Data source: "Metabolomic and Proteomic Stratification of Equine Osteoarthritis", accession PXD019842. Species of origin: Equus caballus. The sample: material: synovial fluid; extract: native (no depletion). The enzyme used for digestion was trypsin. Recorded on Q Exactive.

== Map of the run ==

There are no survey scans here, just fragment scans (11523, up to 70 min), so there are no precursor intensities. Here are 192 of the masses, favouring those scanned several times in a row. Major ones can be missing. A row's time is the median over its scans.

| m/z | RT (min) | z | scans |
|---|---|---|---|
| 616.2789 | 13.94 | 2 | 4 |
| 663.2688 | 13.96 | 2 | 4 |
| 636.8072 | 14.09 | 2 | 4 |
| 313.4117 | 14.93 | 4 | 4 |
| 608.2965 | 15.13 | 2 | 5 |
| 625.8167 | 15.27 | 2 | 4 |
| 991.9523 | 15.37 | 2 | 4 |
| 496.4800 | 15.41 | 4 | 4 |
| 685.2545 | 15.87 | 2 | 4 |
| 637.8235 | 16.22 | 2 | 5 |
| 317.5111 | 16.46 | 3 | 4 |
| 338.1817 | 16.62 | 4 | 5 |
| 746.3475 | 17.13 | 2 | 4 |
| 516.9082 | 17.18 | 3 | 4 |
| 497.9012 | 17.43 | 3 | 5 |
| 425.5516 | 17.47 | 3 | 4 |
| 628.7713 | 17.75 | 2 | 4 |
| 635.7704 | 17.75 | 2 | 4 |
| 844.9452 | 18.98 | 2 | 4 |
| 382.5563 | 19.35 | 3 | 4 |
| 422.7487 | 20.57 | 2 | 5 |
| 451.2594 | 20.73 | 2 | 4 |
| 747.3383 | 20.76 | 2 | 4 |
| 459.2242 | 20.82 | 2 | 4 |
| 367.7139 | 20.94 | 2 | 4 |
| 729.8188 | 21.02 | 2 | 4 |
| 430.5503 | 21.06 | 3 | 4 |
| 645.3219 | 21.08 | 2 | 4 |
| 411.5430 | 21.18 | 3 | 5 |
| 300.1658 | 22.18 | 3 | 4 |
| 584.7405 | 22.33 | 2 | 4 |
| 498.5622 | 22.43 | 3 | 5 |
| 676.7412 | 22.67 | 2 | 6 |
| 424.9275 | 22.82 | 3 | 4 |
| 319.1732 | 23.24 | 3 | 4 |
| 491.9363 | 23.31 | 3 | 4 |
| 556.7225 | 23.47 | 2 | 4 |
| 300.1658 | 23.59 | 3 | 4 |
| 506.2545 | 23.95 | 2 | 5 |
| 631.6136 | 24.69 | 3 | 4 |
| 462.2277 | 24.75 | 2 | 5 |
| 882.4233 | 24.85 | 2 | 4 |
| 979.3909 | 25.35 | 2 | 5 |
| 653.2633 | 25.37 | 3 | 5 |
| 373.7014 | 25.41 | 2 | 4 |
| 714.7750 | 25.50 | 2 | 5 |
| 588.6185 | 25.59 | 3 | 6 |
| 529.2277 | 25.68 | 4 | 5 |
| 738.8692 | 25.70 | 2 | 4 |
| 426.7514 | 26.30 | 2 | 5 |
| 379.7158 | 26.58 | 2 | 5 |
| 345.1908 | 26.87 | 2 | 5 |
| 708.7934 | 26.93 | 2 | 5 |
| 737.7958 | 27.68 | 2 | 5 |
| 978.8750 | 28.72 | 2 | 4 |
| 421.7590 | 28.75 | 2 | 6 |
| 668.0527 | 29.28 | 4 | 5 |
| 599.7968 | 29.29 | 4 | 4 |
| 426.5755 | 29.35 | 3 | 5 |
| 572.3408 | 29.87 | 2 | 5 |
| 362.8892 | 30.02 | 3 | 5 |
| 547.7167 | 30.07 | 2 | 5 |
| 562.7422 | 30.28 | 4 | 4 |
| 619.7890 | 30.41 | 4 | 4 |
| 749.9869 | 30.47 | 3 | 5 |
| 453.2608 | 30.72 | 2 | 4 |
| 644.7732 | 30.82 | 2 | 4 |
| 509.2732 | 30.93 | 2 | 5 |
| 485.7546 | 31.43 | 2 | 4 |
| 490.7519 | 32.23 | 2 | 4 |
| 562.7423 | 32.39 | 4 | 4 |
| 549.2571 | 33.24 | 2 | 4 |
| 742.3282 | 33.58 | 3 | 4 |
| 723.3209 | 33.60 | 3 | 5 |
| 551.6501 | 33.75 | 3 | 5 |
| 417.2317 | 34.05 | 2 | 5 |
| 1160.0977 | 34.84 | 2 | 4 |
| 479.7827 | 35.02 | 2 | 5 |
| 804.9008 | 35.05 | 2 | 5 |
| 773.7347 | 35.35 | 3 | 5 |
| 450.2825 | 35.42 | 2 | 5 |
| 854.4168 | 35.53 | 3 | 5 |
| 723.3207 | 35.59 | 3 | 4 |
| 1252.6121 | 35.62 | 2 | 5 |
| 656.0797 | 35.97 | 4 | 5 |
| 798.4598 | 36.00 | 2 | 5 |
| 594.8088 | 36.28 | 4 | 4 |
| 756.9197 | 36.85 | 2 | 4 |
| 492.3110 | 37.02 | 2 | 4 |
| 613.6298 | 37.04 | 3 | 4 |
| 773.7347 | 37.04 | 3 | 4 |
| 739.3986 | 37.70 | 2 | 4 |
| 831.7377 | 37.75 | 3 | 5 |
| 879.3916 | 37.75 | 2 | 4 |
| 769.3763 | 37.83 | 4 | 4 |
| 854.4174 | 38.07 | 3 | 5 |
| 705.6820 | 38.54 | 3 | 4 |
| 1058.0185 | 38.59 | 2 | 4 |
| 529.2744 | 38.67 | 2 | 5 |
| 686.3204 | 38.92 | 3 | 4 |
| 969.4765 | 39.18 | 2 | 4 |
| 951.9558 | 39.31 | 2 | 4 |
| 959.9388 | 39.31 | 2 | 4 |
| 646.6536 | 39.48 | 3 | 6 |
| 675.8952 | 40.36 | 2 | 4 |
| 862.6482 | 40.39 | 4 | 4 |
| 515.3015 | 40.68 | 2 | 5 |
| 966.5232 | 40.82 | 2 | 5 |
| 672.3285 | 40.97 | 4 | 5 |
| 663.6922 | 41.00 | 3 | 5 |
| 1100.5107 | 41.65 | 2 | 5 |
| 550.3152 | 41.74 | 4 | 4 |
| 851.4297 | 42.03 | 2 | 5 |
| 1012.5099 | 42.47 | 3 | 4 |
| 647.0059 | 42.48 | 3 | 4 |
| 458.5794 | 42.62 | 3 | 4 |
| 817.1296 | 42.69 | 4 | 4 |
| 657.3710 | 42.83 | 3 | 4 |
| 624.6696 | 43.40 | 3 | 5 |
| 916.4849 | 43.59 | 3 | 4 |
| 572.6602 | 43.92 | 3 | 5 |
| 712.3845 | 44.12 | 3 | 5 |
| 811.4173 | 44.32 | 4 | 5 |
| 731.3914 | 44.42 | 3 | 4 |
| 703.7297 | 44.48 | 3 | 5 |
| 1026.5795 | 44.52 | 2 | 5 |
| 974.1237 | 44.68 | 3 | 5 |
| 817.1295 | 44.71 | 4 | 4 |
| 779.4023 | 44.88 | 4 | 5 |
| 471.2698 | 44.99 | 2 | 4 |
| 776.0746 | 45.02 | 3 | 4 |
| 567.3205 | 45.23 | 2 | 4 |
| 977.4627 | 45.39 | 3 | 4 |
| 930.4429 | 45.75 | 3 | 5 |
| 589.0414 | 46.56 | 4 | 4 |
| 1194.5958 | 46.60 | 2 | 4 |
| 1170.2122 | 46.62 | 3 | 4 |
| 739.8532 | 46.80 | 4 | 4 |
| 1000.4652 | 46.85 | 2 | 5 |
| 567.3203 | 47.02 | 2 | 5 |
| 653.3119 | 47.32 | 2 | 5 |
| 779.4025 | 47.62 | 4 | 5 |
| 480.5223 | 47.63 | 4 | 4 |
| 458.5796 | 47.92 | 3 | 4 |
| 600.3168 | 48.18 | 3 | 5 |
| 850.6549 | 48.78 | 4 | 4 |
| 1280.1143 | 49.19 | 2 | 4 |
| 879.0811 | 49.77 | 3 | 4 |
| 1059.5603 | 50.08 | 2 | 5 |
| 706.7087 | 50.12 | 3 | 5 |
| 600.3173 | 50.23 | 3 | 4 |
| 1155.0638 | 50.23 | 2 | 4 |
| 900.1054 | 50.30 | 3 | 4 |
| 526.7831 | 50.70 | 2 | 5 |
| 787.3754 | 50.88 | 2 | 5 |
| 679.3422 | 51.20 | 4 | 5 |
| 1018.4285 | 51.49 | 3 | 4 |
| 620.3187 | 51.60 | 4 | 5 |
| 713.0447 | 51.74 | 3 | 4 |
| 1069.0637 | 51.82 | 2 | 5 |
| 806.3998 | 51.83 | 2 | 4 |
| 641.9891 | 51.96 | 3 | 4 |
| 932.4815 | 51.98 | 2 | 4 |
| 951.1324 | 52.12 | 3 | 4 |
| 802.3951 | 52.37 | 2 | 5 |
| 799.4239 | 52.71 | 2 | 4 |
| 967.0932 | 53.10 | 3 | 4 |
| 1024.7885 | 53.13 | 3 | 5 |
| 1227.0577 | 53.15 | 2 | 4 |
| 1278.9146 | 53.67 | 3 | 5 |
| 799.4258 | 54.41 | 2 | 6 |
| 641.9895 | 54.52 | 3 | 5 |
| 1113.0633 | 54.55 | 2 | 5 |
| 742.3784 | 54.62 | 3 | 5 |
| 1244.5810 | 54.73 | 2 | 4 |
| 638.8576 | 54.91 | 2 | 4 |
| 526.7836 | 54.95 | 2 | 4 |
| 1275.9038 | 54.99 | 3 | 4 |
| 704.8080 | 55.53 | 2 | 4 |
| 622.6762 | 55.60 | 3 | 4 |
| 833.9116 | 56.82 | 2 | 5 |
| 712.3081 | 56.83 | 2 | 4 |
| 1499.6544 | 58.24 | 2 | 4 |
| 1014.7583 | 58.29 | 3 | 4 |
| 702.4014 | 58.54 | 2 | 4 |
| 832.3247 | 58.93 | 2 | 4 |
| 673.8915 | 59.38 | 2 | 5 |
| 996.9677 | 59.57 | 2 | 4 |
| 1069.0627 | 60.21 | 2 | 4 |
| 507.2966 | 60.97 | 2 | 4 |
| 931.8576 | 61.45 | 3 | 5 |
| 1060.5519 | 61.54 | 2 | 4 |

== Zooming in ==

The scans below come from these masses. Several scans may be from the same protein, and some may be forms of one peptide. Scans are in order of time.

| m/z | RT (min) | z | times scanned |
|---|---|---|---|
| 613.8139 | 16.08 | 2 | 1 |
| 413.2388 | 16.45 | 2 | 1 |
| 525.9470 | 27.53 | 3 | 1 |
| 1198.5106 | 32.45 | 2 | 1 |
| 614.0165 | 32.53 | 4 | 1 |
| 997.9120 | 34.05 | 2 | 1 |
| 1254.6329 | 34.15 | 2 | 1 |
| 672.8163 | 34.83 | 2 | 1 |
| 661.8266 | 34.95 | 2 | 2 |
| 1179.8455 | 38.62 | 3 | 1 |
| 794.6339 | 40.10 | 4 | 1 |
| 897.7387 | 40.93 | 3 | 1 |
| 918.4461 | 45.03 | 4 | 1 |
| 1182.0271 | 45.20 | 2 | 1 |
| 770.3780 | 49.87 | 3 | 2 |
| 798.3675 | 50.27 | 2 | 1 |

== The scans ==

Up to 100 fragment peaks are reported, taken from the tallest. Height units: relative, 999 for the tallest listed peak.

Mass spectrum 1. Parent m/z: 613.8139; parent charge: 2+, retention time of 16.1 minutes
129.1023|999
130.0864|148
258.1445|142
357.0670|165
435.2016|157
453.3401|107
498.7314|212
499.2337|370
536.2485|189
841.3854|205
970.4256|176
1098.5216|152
Top hit: KKEFSATC[Carbamidomethyl]QK
Posterior probability: 99%
Protein: Complement component 4 binding protein alpha (C4BPA, A0A3Q2HVB6)
Peak annotations:
ion	m/z
y(1)-H2O	129.1023
y(7)	841.3854
y(4)	536.2485
y(8)	970.4256
y(3)	435.2016
y(9)	1098.5216
y(1)-NH3	130.0864
y(2)-NH3	258.1445

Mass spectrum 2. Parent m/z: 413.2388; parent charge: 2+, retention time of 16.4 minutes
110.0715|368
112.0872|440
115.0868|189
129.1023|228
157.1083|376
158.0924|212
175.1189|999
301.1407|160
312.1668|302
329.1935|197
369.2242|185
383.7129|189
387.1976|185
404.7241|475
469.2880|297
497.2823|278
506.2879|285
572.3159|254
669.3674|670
Top hit: RTAPAPGR
Posterior probability: 98%
Protein: Chromatin assembly factor 1 subunit A (CHAF1A, A0A9L0QWW4)
Peak annotations:
ion	m/z
y(1)	175.1189
y(7)	669.3674
parent-NH3 2+	404.7241
Imm-R-NH3	112.0872
y(1)-H2O	157.1083
b(3)-NH3	312.1668
a(5)	469.2880
b(5)	497.2823
y(1)-NH3	158.0924
b(3)	329.1935

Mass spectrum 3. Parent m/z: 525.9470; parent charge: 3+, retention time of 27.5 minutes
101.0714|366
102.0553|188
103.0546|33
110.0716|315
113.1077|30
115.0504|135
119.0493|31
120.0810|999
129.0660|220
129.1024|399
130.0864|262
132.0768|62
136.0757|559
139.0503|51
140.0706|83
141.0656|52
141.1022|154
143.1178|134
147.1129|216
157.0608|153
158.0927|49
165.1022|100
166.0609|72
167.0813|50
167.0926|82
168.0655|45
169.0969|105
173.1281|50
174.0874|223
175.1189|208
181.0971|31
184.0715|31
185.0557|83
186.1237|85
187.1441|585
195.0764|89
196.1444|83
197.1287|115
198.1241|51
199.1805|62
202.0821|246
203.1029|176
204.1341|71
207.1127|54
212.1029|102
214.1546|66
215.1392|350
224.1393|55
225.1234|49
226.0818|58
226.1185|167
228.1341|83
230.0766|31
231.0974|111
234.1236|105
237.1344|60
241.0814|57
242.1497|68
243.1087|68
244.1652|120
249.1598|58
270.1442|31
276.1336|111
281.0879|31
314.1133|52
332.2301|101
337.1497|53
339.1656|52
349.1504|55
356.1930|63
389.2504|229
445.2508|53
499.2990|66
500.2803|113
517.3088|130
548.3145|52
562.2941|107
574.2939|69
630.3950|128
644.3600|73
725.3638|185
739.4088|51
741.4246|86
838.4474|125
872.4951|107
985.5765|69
Top hit: NSNFQLNQLQGK[Carbamidomethyl]K
Posterior probability: 75%
Protein: Serotransferrin (TF, P27425), if the peptide is right
Peak annotations:
ion	m/z
Imm-F	120.0810
y(1)-H2O	129.1024
Imm-Q	101.0714
y(1)-NH3	130.0864
b(2)	202.0821
y(3)	389.2504
a(2)	174.0874
y(1)	147.1129
y(4)	517.3088
y(5)	630.3950
y(4)-NH3	500.2803
y(7)	872.4951
y(2)	332.2301
y(6)-NH3	741.4246
b(2)-NH3	185.0557
y(8)	985.5765
y(4)-H2O	499.2990
internal QLN	356.1930
internal SNF	349.1504
b(2)-H2O	184.0715

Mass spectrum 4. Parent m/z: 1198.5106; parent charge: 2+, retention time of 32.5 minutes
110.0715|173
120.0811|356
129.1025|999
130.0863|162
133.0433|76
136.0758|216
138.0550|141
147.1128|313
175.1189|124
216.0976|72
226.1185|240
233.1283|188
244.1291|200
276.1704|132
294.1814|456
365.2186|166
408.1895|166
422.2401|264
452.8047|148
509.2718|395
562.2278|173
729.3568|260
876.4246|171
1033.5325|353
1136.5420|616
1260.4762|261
Top hit: GTDKC[Carbamidomethyl]AC[Carbamidomethyl]SNHEPYFGYSGAFK
Posterior probability: 90%
Protein: Serotransferrin (TF, P27425)
Peak annotations:
ion	m/z
y(1)-H2O	129.1025
y(10)	1136.5420
y(2)	294.1814
y(5)	509.2718
Imm-F	120.0811
y(1)	147.1128
y(4)	422.2401
b(11)	1260.4762
y(7)	729.3568
Imm-Y	136.0758
internal DK	244.1291
Imm-H	110.0715
b(5)	562.2278
y(8)	876.4246
internal PYF	408.1895
y(3)	365.2186
y(1)-NH3	130.0863
y(2)-H2O	276.1704
Imm-C(cam)	133.0433
internal SGA	216.0976

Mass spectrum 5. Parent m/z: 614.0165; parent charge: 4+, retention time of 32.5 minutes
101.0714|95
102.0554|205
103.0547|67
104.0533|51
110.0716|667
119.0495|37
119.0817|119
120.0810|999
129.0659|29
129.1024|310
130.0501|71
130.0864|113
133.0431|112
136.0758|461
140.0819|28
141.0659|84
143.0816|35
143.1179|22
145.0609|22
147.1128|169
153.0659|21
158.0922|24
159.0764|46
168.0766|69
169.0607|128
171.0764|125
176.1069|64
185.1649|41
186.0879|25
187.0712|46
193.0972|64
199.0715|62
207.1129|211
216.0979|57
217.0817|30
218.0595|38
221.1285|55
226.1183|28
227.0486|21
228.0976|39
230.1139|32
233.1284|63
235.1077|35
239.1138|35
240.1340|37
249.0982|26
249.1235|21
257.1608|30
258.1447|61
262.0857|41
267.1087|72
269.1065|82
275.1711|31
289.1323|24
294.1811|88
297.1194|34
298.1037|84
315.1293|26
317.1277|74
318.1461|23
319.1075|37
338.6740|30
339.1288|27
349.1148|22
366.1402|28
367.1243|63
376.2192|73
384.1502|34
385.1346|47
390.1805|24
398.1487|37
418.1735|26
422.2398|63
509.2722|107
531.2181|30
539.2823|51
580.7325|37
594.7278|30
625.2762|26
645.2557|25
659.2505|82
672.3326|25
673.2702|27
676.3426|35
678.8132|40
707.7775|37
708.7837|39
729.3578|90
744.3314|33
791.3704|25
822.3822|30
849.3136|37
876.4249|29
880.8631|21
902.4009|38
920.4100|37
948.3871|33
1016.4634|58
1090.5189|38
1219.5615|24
Top hit: [Carbamidomethyl]-GTDKC[Carbamidomethyl]AC[Carbamidomethyl]SNHEPYFGYSGAFK
Posterior probability: 25%
Other contenders: GTDKC[Carbamidomethyl]AC[Carbamidomethyl]SNH[Carbamidomethyl]EPYFGYSGAFK - 20%; GTDK[Carbamidomethyl]C[Carbamidomethyl]AC[Carbamidomethyl]SNHEPYFGYSGAFK - 20%; GTD[Carbamidomethyl]KC[Carbamidomethyl]AC[Carbamidomethyl]SNHEPYFGYSGAFK - 10%
These differ only in where the modification sits.
Protein: Serotransferrin (TF, P27425), if the peptide is right
Peak annotations under the best match:
ion	m/z
Imm-F	120.0810
Imm-H	110.0716
Imm-Y	136.0758
y(1)-H2O	129.1024
Imm-E	102.0554
y(1)	147.1128
y(1)-NH3	130.0864
Imm-C(cam)	133.0431
y(5)	509.2722
internal GA-CO	101.0714
y(7)	729.3578
y(2)	294.1811
b(11) 2+	659.2505
internal HE	267.1087
y(4)	422.2398
internal TD-H2O	199.0715
b(2)	216.0979
internal AC[Carbamidomethyl]S	319.1075
b(12) 2+	707.7775
internal HE-CO	239.1138
b(4) 2+	230.1139
b(10) 2+	594.7278
internal TD	217.0817
y(8)	876.4249
internal GA	129.0659
internal HE-H2O	249.0982
y(6)	672.3326
internal KC[Carbamidomethyl]	289.1323
internal SG	145.0609

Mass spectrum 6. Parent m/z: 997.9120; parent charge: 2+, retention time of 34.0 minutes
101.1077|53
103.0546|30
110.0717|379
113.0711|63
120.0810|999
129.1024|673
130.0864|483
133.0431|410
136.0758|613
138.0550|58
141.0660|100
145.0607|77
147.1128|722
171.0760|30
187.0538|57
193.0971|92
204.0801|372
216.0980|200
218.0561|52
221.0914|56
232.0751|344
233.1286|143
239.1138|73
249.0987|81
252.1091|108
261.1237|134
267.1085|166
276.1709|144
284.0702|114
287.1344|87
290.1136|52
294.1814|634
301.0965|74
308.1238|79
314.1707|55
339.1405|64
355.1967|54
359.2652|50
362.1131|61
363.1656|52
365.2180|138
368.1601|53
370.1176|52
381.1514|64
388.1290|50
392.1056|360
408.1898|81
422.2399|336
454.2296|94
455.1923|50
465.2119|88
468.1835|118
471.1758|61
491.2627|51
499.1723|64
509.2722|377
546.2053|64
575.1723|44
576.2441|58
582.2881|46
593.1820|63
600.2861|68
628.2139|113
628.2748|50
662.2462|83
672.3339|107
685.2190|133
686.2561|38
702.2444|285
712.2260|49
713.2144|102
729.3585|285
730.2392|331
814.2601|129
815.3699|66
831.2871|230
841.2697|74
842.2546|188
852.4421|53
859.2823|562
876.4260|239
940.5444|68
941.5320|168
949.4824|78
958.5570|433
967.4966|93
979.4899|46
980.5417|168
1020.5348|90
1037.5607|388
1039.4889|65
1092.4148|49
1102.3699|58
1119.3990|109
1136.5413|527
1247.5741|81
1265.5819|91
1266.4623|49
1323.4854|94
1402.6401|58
Compared with scan 4, this peptide measures about 401.20 Da lighter. The peaks in common include scan 4's y(1), y(2), y(3), y(4), y(5), y(7), y(8) and y(10). Shifted by that mass: that scan's b(11) to 859.2823 (b(7) here).
Top hit: C[Carbamidomethyl]AC[Carbamidomethyl]SNHEPYFGYSGAFK
Posterior probability: 99%
Protein: Serotransferrin (TF, P27425)
Peak annotations:
ion	m/z
Imm-F	120.0810
y(1)	147.1128
y(1)-H2O	129.1024
y(2)	294.1814
Imm-Y	136.0758
b(7)	859.2823
y(10)	1136.5413
y(1)-NH3	130.0864
a(1)	133.0431
Imm-H	110.0717
y(5)	509.2722
a(2)	204.0801
b(3)	392.1056
b(2)	232.0751
y(4)	422.2399
b(6)	730.2392
y(7)	729.3585
a(6)	702.2444
y(8)	876.4260
a(7)	831.2871
internal SGA	216.0980
b(7)-NH3	842.2546
internal HE	267.1085
y(2)-H2O	276.1709
internal PY-CO	233.1286
y(3)	365.2180
internal PY	261.1237
internal SNHE	468.1835
b(9)	1119.3990
internal NH	252.1091
y(6)	672.3339
b(6)-NH3	713.2144
b(11)	1323.4854
internal GY-CO	193.0971
y(11)	1265.5819
internal PYFG	465.2119
b(11) 2+	662.2462
internal HE-H2O	249.0987
internal PYF	408.1898
y(11)-H2O	1247.5741
internal GYS	308.1238
internal SG	145.0607
b(7)-H2O	841.2697
internal HE-CO	239.1138
y(9)	1039.4889
internal NHE	381.1514
internal C[Carbamidomethyl]SNH	499.1723
internal SNH	339.1405
b(5)	593.1820
internal C[Carbamidomethyl]SN	362.1131
b(9)-NH3	1102.3699
y(12)	1402.6401
internal GY	221.0914
Imm-K	101.1077
internal YFG	368.1601
internal GYS-H2O	290.1136
internal SGAF	363.1656
y(5)-H2O	491.2627
internal PYFGY	628.2748
internal FGYS	455.1923
b(10)	1266.4623
b(6)-H2O	712.2260
b(5)-H2O	575.1723

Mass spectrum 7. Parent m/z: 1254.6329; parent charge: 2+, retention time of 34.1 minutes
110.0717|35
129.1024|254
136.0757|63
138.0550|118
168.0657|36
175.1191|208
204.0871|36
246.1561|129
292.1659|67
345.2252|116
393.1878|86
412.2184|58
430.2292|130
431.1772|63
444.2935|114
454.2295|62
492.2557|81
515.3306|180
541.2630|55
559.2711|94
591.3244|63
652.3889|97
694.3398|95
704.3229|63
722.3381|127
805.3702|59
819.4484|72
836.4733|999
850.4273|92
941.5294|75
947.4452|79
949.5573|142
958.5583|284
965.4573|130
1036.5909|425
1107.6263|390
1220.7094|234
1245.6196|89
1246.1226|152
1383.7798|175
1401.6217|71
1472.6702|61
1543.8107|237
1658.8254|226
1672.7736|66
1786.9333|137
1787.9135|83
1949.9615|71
Top hit: KSVDEYKDC[Carbamidomethyl]YLASIPSHAVVAR
Posterior probability: 99%
Protein: Serotransferrin (TF, P27425)
Peak annotations:
ion	m/z
y(8)	836.4733
y(10)	1036.5909
y(11)	1107.6263
y(14)	1543.8107
y(12)	1220.7094
y(15)	1658.8254
y(1)	175.1191
y(5)	515.3306
y(13)	1383.7798
parent-NH3 2+	1246.1226
y(9)	949.5573
y(16)	1786.9333
b(4)	430.2292
b(8)	965.4573
y(2)	246.1561
b(6)	722.3381
y(3)	345.2252
y(4)	444.2935
y(6)	652.3889
a(6)	694.3398
b(5)	559.2711
b(7)	850.4273
parent-H2O 2+	1245.6196
internal PSHA	393.1878
internal PSHAV	492.2557
b(8)-H2O	947.4452
y(8)-NH3	819.4484
b(11)	1401.6217
internal YK	292.1659
b(14)	1672.7736
b(6)-H2O	704.3229
internal SVDE	431.1772
internal PSHAVV	591.3244
Imm-Y	136.0757
b(12)	1472.6702
b(4)-H2O	412.2184
b(5)-H2O	541.2630
Imm-H	110.0717

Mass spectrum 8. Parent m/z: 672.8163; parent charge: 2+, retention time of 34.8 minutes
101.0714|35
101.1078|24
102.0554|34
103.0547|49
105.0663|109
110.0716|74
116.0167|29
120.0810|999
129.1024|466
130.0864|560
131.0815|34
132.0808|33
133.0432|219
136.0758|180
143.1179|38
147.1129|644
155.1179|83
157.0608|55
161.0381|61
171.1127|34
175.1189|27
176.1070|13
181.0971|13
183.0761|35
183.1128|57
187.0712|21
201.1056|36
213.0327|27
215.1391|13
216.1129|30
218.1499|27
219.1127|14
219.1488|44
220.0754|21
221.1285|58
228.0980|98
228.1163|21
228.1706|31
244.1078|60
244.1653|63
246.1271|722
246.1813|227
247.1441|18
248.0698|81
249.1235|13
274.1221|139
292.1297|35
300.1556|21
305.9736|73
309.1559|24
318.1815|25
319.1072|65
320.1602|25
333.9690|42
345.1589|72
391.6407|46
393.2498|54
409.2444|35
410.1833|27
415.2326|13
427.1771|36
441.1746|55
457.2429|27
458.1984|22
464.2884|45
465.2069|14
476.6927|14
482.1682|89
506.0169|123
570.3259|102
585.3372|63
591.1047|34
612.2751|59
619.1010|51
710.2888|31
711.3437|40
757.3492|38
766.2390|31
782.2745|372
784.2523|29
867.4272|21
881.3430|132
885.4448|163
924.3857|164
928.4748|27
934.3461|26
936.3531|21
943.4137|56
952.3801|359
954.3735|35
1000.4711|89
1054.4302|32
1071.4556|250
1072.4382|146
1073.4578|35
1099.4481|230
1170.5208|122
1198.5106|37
Top hit: C[Carbamidomethyl]LADGAGDVAFVK + a sodium ion in place of a proton (+21.982 Da) (site open)
Posterior probability: 90%
Protein: Serotransferrin (TF, P27425)
Peak annotations:
ion	m/z
Imm-F	120.0810
a(2)	246.1271
y(1)	147.1129
y(1)-NH3	130.0864
y(1)-H2O	129.1024
b(8)	782.2745
b(10)	952.3801
a(11)	1071.4556
b(11)	1099.4481
y(2)	246.1813
a(1)	133.0432
a(10)	924.3857
b(2)	274.1221
b(9)	881.3430
a(12)	1170.5208
y(10)	1000.4711
b(4)	482.1682
b(3)	345.1589
y(3)	393.2498
y(4)	464.2884
internal FV-CO	219.1488
internal VA-CO	143.1179
b(12)	1198.5106
internal VA	171.1127
y(2)-H2O	228.1706
internal VAF	318.1815
Imm-K	101.1078
internal FV	247.1441
internal AF	219.1127

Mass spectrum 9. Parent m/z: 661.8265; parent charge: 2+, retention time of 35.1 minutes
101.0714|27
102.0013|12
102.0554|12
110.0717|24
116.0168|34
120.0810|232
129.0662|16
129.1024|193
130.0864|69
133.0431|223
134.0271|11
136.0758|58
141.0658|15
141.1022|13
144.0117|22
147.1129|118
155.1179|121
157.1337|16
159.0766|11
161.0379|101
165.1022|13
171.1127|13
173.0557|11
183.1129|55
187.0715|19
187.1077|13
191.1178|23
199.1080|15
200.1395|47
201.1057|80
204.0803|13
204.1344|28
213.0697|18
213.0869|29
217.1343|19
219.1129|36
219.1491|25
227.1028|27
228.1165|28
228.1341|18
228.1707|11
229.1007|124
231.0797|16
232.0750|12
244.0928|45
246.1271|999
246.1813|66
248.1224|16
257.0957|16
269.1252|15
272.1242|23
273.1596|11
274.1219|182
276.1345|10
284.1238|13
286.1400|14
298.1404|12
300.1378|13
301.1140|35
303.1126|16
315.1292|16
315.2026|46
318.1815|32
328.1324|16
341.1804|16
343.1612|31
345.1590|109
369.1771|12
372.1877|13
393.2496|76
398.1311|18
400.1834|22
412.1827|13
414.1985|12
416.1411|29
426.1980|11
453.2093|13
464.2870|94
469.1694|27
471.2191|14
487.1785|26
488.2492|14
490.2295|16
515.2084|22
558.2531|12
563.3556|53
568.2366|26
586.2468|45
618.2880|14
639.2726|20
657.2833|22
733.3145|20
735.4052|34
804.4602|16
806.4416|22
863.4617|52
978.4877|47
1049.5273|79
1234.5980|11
Relative to scan 8, this peptide measures about 21.98 Da lighter. Recurring here: that scan's b(2), b(3), y(1), y(2), y(3) and y(4). Shifted by that mass: that scan's y(10) to 978.4877.
Top hit: C[Carbamidomethyl]LADGAGDVAFVK
Posterior probability: 99%
Protein: Serotransferrin (TF, P27425)
Peak annotations:
ion	m/z
a(2)	246.1271
Imm-F	120.0810
a(1)	133.0431
y(1)-H2O	129.1024
b(2)	274.1219
y(1)	147.1129
b(3)	345.1590
y(4)	464.2870
y(11)	1049.5273
y(3)	393.2496
y(1)-NH3	130.0864
y(2)	246.1813
y(5)	563.3556
y(9)	863.4617
y(10)	978.4877
internal ADG	244.0928
internal AF	219.1129
internal DGAG	301.1140
y(7)	735.4052
internal VAF	318.1815
internal AGDV	343.1612
internal GA-CO	101.0714
internal AF-CO	191.1178
internal GDV	272.1242
y(8)	806.4416
internal AD	187.0715
internal ADGA	315.1292
internal GA	129.0662
internal DVA	286.1400
internal VA	171.1127
internal AD-CO	159.0766
y(2)-H2O	228.1707
internal DG	173.0557

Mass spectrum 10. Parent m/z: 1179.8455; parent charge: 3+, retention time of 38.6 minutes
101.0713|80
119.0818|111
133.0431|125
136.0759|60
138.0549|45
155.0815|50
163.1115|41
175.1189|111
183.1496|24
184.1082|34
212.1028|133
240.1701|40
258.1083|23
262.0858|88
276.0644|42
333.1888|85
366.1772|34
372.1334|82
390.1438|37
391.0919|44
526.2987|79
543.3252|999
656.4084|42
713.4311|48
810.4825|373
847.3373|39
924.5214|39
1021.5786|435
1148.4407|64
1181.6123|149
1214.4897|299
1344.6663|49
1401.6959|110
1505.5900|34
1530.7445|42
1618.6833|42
Top hit: TC[Carbamidomethyl]QEN[Deamidated]GRWDGQTAIC[Carbamidomethyl]DDGAGYC[Carbamidomethyl]PNPGIPLGTR
Posterior probability: 90%
Protein: Complement factor B (CFB, A0A3Q2IDD2)
Peak annotations:
ion	m/z
y(5)	543.3252
y(10)	1021.5786
y(8)	810.4825
y(11)	1181.6123
internal PN	212.1028
Imm-C(cam)	133.0431
y(1)	175.1189
y(13)	1401.6959
b(2)	262.0858
y(3)	333.1888
b(3)-H2O	372.1334
Imm-Q	101.0713
y(5)-NH3	526.2987
b(9)	1148.4407
Imm-Y	136.0759
internal PG	155.0815
y(12)	1344.6663
y(7)	713.4311
internal C[Carbamidomethyl]DD	391.0919
y(6)	656.4084
b(14)	1618.6833
internal C[Carbamidomethyl]D	276.0644
y(9)	924.5214
b(7)	847.3373
b(3)	390.1438
internal PNPG	366.1772
internal PN-CO	184.1082
internal QE	258.1083

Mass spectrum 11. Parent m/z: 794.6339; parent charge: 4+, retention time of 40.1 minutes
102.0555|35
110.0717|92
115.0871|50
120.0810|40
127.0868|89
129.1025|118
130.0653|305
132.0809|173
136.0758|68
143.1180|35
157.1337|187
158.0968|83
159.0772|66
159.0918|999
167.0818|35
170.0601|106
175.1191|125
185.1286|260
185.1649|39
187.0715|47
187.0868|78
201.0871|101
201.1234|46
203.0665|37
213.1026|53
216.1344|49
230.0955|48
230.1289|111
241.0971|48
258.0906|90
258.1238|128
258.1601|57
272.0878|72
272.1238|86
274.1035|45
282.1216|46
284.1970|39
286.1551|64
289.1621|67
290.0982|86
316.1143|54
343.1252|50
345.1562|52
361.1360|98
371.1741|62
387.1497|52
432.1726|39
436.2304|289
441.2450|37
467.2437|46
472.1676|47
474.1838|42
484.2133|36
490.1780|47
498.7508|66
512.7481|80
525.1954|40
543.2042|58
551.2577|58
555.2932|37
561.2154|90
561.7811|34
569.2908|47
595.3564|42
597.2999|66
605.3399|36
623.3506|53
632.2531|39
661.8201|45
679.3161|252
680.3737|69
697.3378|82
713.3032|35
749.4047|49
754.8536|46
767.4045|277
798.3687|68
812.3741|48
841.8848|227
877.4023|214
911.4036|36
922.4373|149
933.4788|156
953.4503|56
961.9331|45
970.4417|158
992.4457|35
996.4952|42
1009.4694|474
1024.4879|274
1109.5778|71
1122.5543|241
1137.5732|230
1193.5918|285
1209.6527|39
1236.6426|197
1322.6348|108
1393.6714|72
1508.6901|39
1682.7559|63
Top hit: LAVTTHGSPC[Carbamidomethyl]LVWASSDAEALSKDQDFNR
Posterior probability: 99%
Protein: Prothrombin (F2, F7BFJ1)
Peak annotations:
ion	m/z
Imm-W	159.0918
y(8)	1009.4694
y(3)	436.2304
y(10)	1193.5918
b(8)	767.4045
b(10)	1024.4879
b(2)	185.1286
y(5)	679.3161
y(9)	1122.5543
b(11)	1137.5732
y(15) 2+	841.8848
y(16) 2+	877.4023
b(12)	1236.6426
a(2)	157.1337
y(17) 2+	970.4417
y(7)	922.4373
internal WA	258.1238
y(1)	175.1191
internal WA-CO	230.1289
y(11)	1322.6348
internal AE	201.0871
internal ASSD	361.1360
Imm-H	110.0717
internal PC[Carbamidomethyl]	258.0906
internal AEA	272.1238
internal SSD	290.0982
y(12) 2+	697.3378
b(10) 2+	512.7481
internal SSD-H2O	272.0878
y(12)	1393.6714
a(11)	1109.5778
b(7)	680.3737
y(14) 2+	798.3687
y(2)	289.1621
y(10) 2+	597.2999
internal AS	159.0772
internal VW	286.1551
y(15)	1682.7559
internal PC[Carbamidomethyl]L	371.1741
y(4)	551.2577
internal VW-CO	258.1601
internal DAE	316.1143
b(6)	623.3506
internal WAS	345.1562
internal DAEA	387.1497
internal SK	216.1344
internal PC[Carbamidomethyl]-CO	230.0955
internal DA	187.0715
b(11) 2+	569.2908
internal HGS	282.1216
internal VT	201.1234
y(13) 2+	754.8536
y(11) 2+	661.8201
y(17)-NH3 2+	961.9331
internal SDA	274.1035
a(10)	996.4952
a(6)	595.3564
Imm-F	120.0810
y(13)	1508.6901
b(3)	284.1970
internal SD	203.0665
b(6)-H2O	605.3399
Imm-E	102.0555
y(8)-NH3	992.4457
y(9) 2+	561.7811

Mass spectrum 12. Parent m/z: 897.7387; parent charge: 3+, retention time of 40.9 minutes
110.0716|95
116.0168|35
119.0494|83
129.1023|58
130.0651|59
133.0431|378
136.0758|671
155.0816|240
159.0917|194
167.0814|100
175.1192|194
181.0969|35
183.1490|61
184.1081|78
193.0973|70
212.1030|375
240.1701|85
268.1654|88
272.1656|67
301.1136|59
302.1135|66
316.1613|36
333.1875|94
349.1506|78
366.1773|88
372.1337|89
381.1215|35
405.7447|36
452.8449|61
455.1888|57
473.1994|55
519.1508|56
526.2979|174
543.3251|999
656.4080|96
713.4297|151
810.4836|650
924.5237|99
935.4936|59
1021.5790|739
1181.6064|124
Compared with scan 10, the neutral mass is about 846.32 Da lighter. Shared peaks include that scan's y(3), y(5), y(6), y(7), y(8), y(9), y(10) and y(11). Moved by the same mass: that scan's b(9) to 302.1135 (b(2) here).
Top hit: WDGQTAIC[Carbamidomethyl]DDGAGYC[Carbamidomethyl]PNPGIPLGTR
Posterior probability: 90%
Protein: Complement factor B (CFB, A0A3Q2IDD2)
Peak annotations:
ion	m/z
y(5)	543.3251
y(10)	1021.5790
Imm-Y	136.0758
y(8)	810.4836
Imm-C(cam)	133.0431
internal PN	212.1030
internal PG	155.0816
y(1)	175.1192
Imm-W	159.0917
y(5)-NH3	526.2979
y(7)	713.4297
y(11)	1181.6064
y(9)	924.5237
y(6)	656.4080
y(3)	333.1875
internal C[Carbamidomethyl]PN	372.1337
internal PNPG	366.1773
internal PGI	268.1654
internal GAGY	349.1506
internal PN-CO	184.1081
y(5) 2+	272.1656
b(2)	302.1135
internal DGQ	301.1136
y(8) 2+	405.7447
y(3)-NH3	316.1613
internal GYC[Carbamidomethyl]	381.1215

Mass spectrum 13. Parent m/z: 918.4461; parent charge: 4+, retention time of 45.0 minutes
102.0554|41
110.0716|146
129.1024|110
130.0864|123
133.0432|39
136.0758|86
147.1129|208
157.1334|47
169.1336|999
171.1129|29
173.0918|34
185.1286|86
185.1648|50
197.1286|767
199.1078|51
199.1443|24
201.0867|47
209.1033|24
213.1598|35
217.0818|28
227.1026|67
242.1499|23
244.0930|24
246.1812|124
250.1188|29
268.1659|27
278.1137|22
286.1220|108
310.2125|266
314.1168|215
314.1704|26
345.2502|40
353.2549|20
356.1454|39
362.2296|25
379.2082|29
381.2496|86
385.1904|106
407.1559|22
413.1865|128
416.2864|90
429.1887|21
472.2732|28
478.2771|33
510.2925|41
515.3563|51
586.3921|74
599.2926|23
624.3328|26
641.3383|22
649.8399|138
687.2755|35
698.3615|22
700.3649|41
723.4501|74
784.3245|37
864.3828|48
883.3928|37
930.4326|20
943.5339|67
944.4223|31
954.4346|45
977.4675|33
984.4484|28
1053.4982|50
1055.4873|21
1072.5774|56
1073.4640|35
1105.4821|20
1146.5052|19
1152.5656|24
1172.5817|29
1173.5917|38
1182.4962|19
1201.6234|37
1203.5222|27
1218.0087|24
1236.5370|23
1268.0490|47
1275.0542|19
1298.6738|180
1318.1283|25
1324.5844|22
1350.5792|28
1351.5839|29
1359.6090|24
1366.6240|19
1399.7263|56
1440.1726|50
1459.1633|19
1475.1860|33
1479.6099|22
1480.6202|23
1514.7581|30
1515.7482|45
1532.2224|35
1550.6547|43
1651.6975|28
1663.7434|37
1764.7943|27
Top hit: unassigned

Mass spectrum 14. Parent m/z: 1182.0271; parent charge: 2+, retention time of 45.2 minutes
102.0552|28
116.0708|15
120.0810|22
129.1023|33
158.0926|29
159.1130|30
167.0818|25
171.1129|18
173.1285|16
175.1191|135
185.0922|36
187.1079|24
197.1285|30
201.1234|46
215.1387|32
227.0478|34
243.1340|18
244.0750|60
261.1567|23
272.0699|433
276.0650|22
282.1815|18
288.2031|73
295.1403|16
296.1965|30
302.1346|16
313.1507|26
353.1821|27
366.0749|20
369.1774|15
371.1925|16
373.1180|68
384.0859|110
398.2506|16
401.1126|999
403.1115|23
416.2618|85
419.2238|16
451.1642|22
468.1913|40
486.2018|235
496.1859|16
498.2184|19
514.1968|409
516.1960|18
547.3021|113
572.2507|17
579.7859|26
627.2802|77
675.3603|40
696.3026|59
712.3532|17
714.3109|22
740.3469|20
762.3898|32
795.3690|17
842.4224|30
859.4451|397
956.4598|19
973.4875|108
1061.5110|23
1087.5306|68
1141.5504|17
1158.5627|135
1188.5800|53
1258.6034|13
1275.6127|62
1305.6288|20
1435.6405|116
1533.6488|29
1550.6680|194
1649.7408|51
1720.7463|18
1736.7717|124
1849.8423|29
Top hit: no confident match

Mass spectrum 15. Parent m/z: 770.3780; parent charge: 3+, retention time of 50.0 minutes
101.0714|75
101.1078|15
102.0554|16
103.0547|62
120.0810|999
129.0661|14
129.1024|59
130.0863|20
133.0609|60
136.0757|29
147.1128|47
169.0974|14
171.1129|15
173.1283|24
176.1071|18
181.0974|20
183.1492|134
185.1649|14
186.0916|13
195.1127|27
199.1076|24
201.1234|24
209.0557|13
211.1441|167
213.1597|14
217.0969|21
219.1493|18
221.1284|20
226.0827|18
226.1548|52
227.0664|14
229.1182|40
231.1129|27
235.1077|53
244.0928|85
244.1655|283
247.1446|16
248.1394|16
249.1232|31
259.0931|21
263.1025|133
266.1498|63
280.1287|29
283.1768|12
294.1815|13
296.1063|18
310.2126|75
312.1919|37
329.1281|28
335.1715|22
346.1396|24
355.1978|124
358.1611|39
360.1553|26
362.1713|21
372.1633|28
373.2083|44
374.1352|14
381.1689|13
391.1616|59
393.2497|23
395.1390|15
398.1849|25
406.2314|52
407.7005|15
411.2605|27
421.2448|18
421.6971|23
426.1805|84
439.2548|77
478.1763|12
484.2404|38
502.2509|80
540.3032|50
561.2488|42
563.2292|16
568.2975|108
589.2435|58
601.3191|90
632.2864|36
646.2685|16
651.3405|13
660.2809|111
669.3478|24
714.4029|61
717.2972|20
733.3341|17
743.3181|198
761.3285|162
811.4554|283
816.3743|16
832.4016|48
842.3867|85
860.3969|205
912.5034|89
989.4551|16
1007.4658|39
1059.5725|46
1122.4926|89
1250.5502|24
Top hit: unidentified

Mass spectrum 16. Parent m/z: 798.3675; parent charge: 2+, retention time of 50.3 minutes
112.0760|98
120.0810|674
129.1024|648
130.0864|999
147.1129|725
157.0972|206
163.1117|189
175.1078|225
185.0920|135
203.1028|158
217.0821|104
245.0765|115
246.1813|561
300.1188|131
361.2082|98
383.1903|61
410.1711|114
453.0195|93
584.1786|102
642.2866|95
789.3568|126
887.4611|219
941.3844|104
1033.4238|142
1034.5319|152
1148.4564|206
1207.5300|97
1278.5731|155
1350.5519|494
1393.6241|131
Top hit: TTDEDFPLFFDVK and a sodium ion in place of a proton (+21.982 Da), position not fixed by the fragments
Posterior probability: 90%
Protein: Prothrombin (F2, F7BFJ1)
Peak annotations:
ion	m/z
y(1)-NH3	130.0864
y(1)	147.1129
Imm-F	120.0810
y(1)-H2O	129.1024
y(2)	246.1813
b(11)	1350.5519
a(2)	175.1078
y(7)	887.4611
b(2)	203.1028
y(8)	1034.5319
b(2)-H2O	185.0920
b(3)-H2O	300.1188
y(11)	1393.6241
parent-H2O 2+	789.3568
internal DE	245.0765
internal TD	217.0821
internal PLFFD[Cation:Na]	642.2866
y(3)	383.1903

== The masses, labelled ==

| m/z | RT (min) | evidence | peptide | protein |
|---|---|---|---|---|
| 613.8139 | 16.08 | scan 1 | KKEFSATC[Carbamidomethyl]QK | C4BPA |
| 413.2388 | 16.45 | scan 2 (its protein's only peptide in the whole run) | RTAPAPGR | CHAF1A (rests on one peptide) |
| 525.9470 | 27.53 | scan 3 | NSNFQLNQLQGK[Carbamidomethyl]K (uncertain) | TF, if the peptide is right |
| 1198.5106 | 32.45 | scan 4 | GTDKC[Carbamidomethyl]AC[Carbamidomethyl]SNHEPYFGYSGAFK | TF |
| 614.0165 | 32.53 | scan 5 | [Carbamidomethyl]-GTDKC[Carbamidomethyl]AC[Carbamidomethyl]SNHEPYFGYSGAFK (only a guess) | TF, if the peptide is right |
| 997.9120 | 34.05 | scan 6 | C[Carbamidomethyl]AC[Carbamidomethyl]SNHEPYFGYSGAFK | TF |
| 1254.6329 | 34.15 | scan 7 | KSVDEYKDC[Carbamidomethyl]YLASIPSHAVVAR | TF |
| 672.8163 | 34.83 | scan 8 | C[Carbamidomethyl]LADGAGDVAFVK with a sodium ion in place of a proton (+21.982 Da); the site is not settled | TF |
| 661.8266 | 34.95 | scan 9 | C[Carbamidomethyl]LADGAGDVAFVK | TF |
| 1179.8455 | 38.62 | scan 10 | TC[Carbamidomethyl]QEN[Deamidated]GRWDGQTAIC[Carbamidomethyl]DDGAGYC[Carbamidomethyl]PNPGIPLGTR | CFB |
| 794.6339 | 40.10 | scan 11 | LAVTTHGSPC[Carbamidomethyl]LVWASSDAEALSKDQDFNR | Prothrombin (F7BFJ1) |
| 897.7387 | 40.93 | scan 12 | WDGQTAIC[Carbamidomethyl]DDGAGYC[Carbamidomethyl]PNPGIPLGTR | CFB |
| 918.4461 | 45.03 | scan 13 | unknown | - |
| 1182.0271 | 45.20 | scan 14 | unknown | - |
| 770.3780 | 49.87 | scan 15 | unknown | - |
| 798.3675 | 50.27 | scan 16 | TTDEDFPLFFDVK with a sodium ion in place of a proton (+21.982 Da) (unlocalised) | Prothrombin (F7BFJ1) |

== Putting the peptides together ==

- Scans 4, 6, 7, 8 and 9: 4 peptides of Serotransferrin (TF, P27425). These scans cover residues 194-227 and 254-275 of its 706 residues. Scans 3 and 5 may belong here too.
- Scans 10 and 12: 2 peptides of Complement factor B (CFB, A0A3Q2IDD2). These scans cover residues 144-175 of its 768 residues.
- Scans 11 and 16: 2 peptides of Prothrombin (F2, F7BFJ1). These scans cover residues 225-253 and 315-327 of its 622 residues.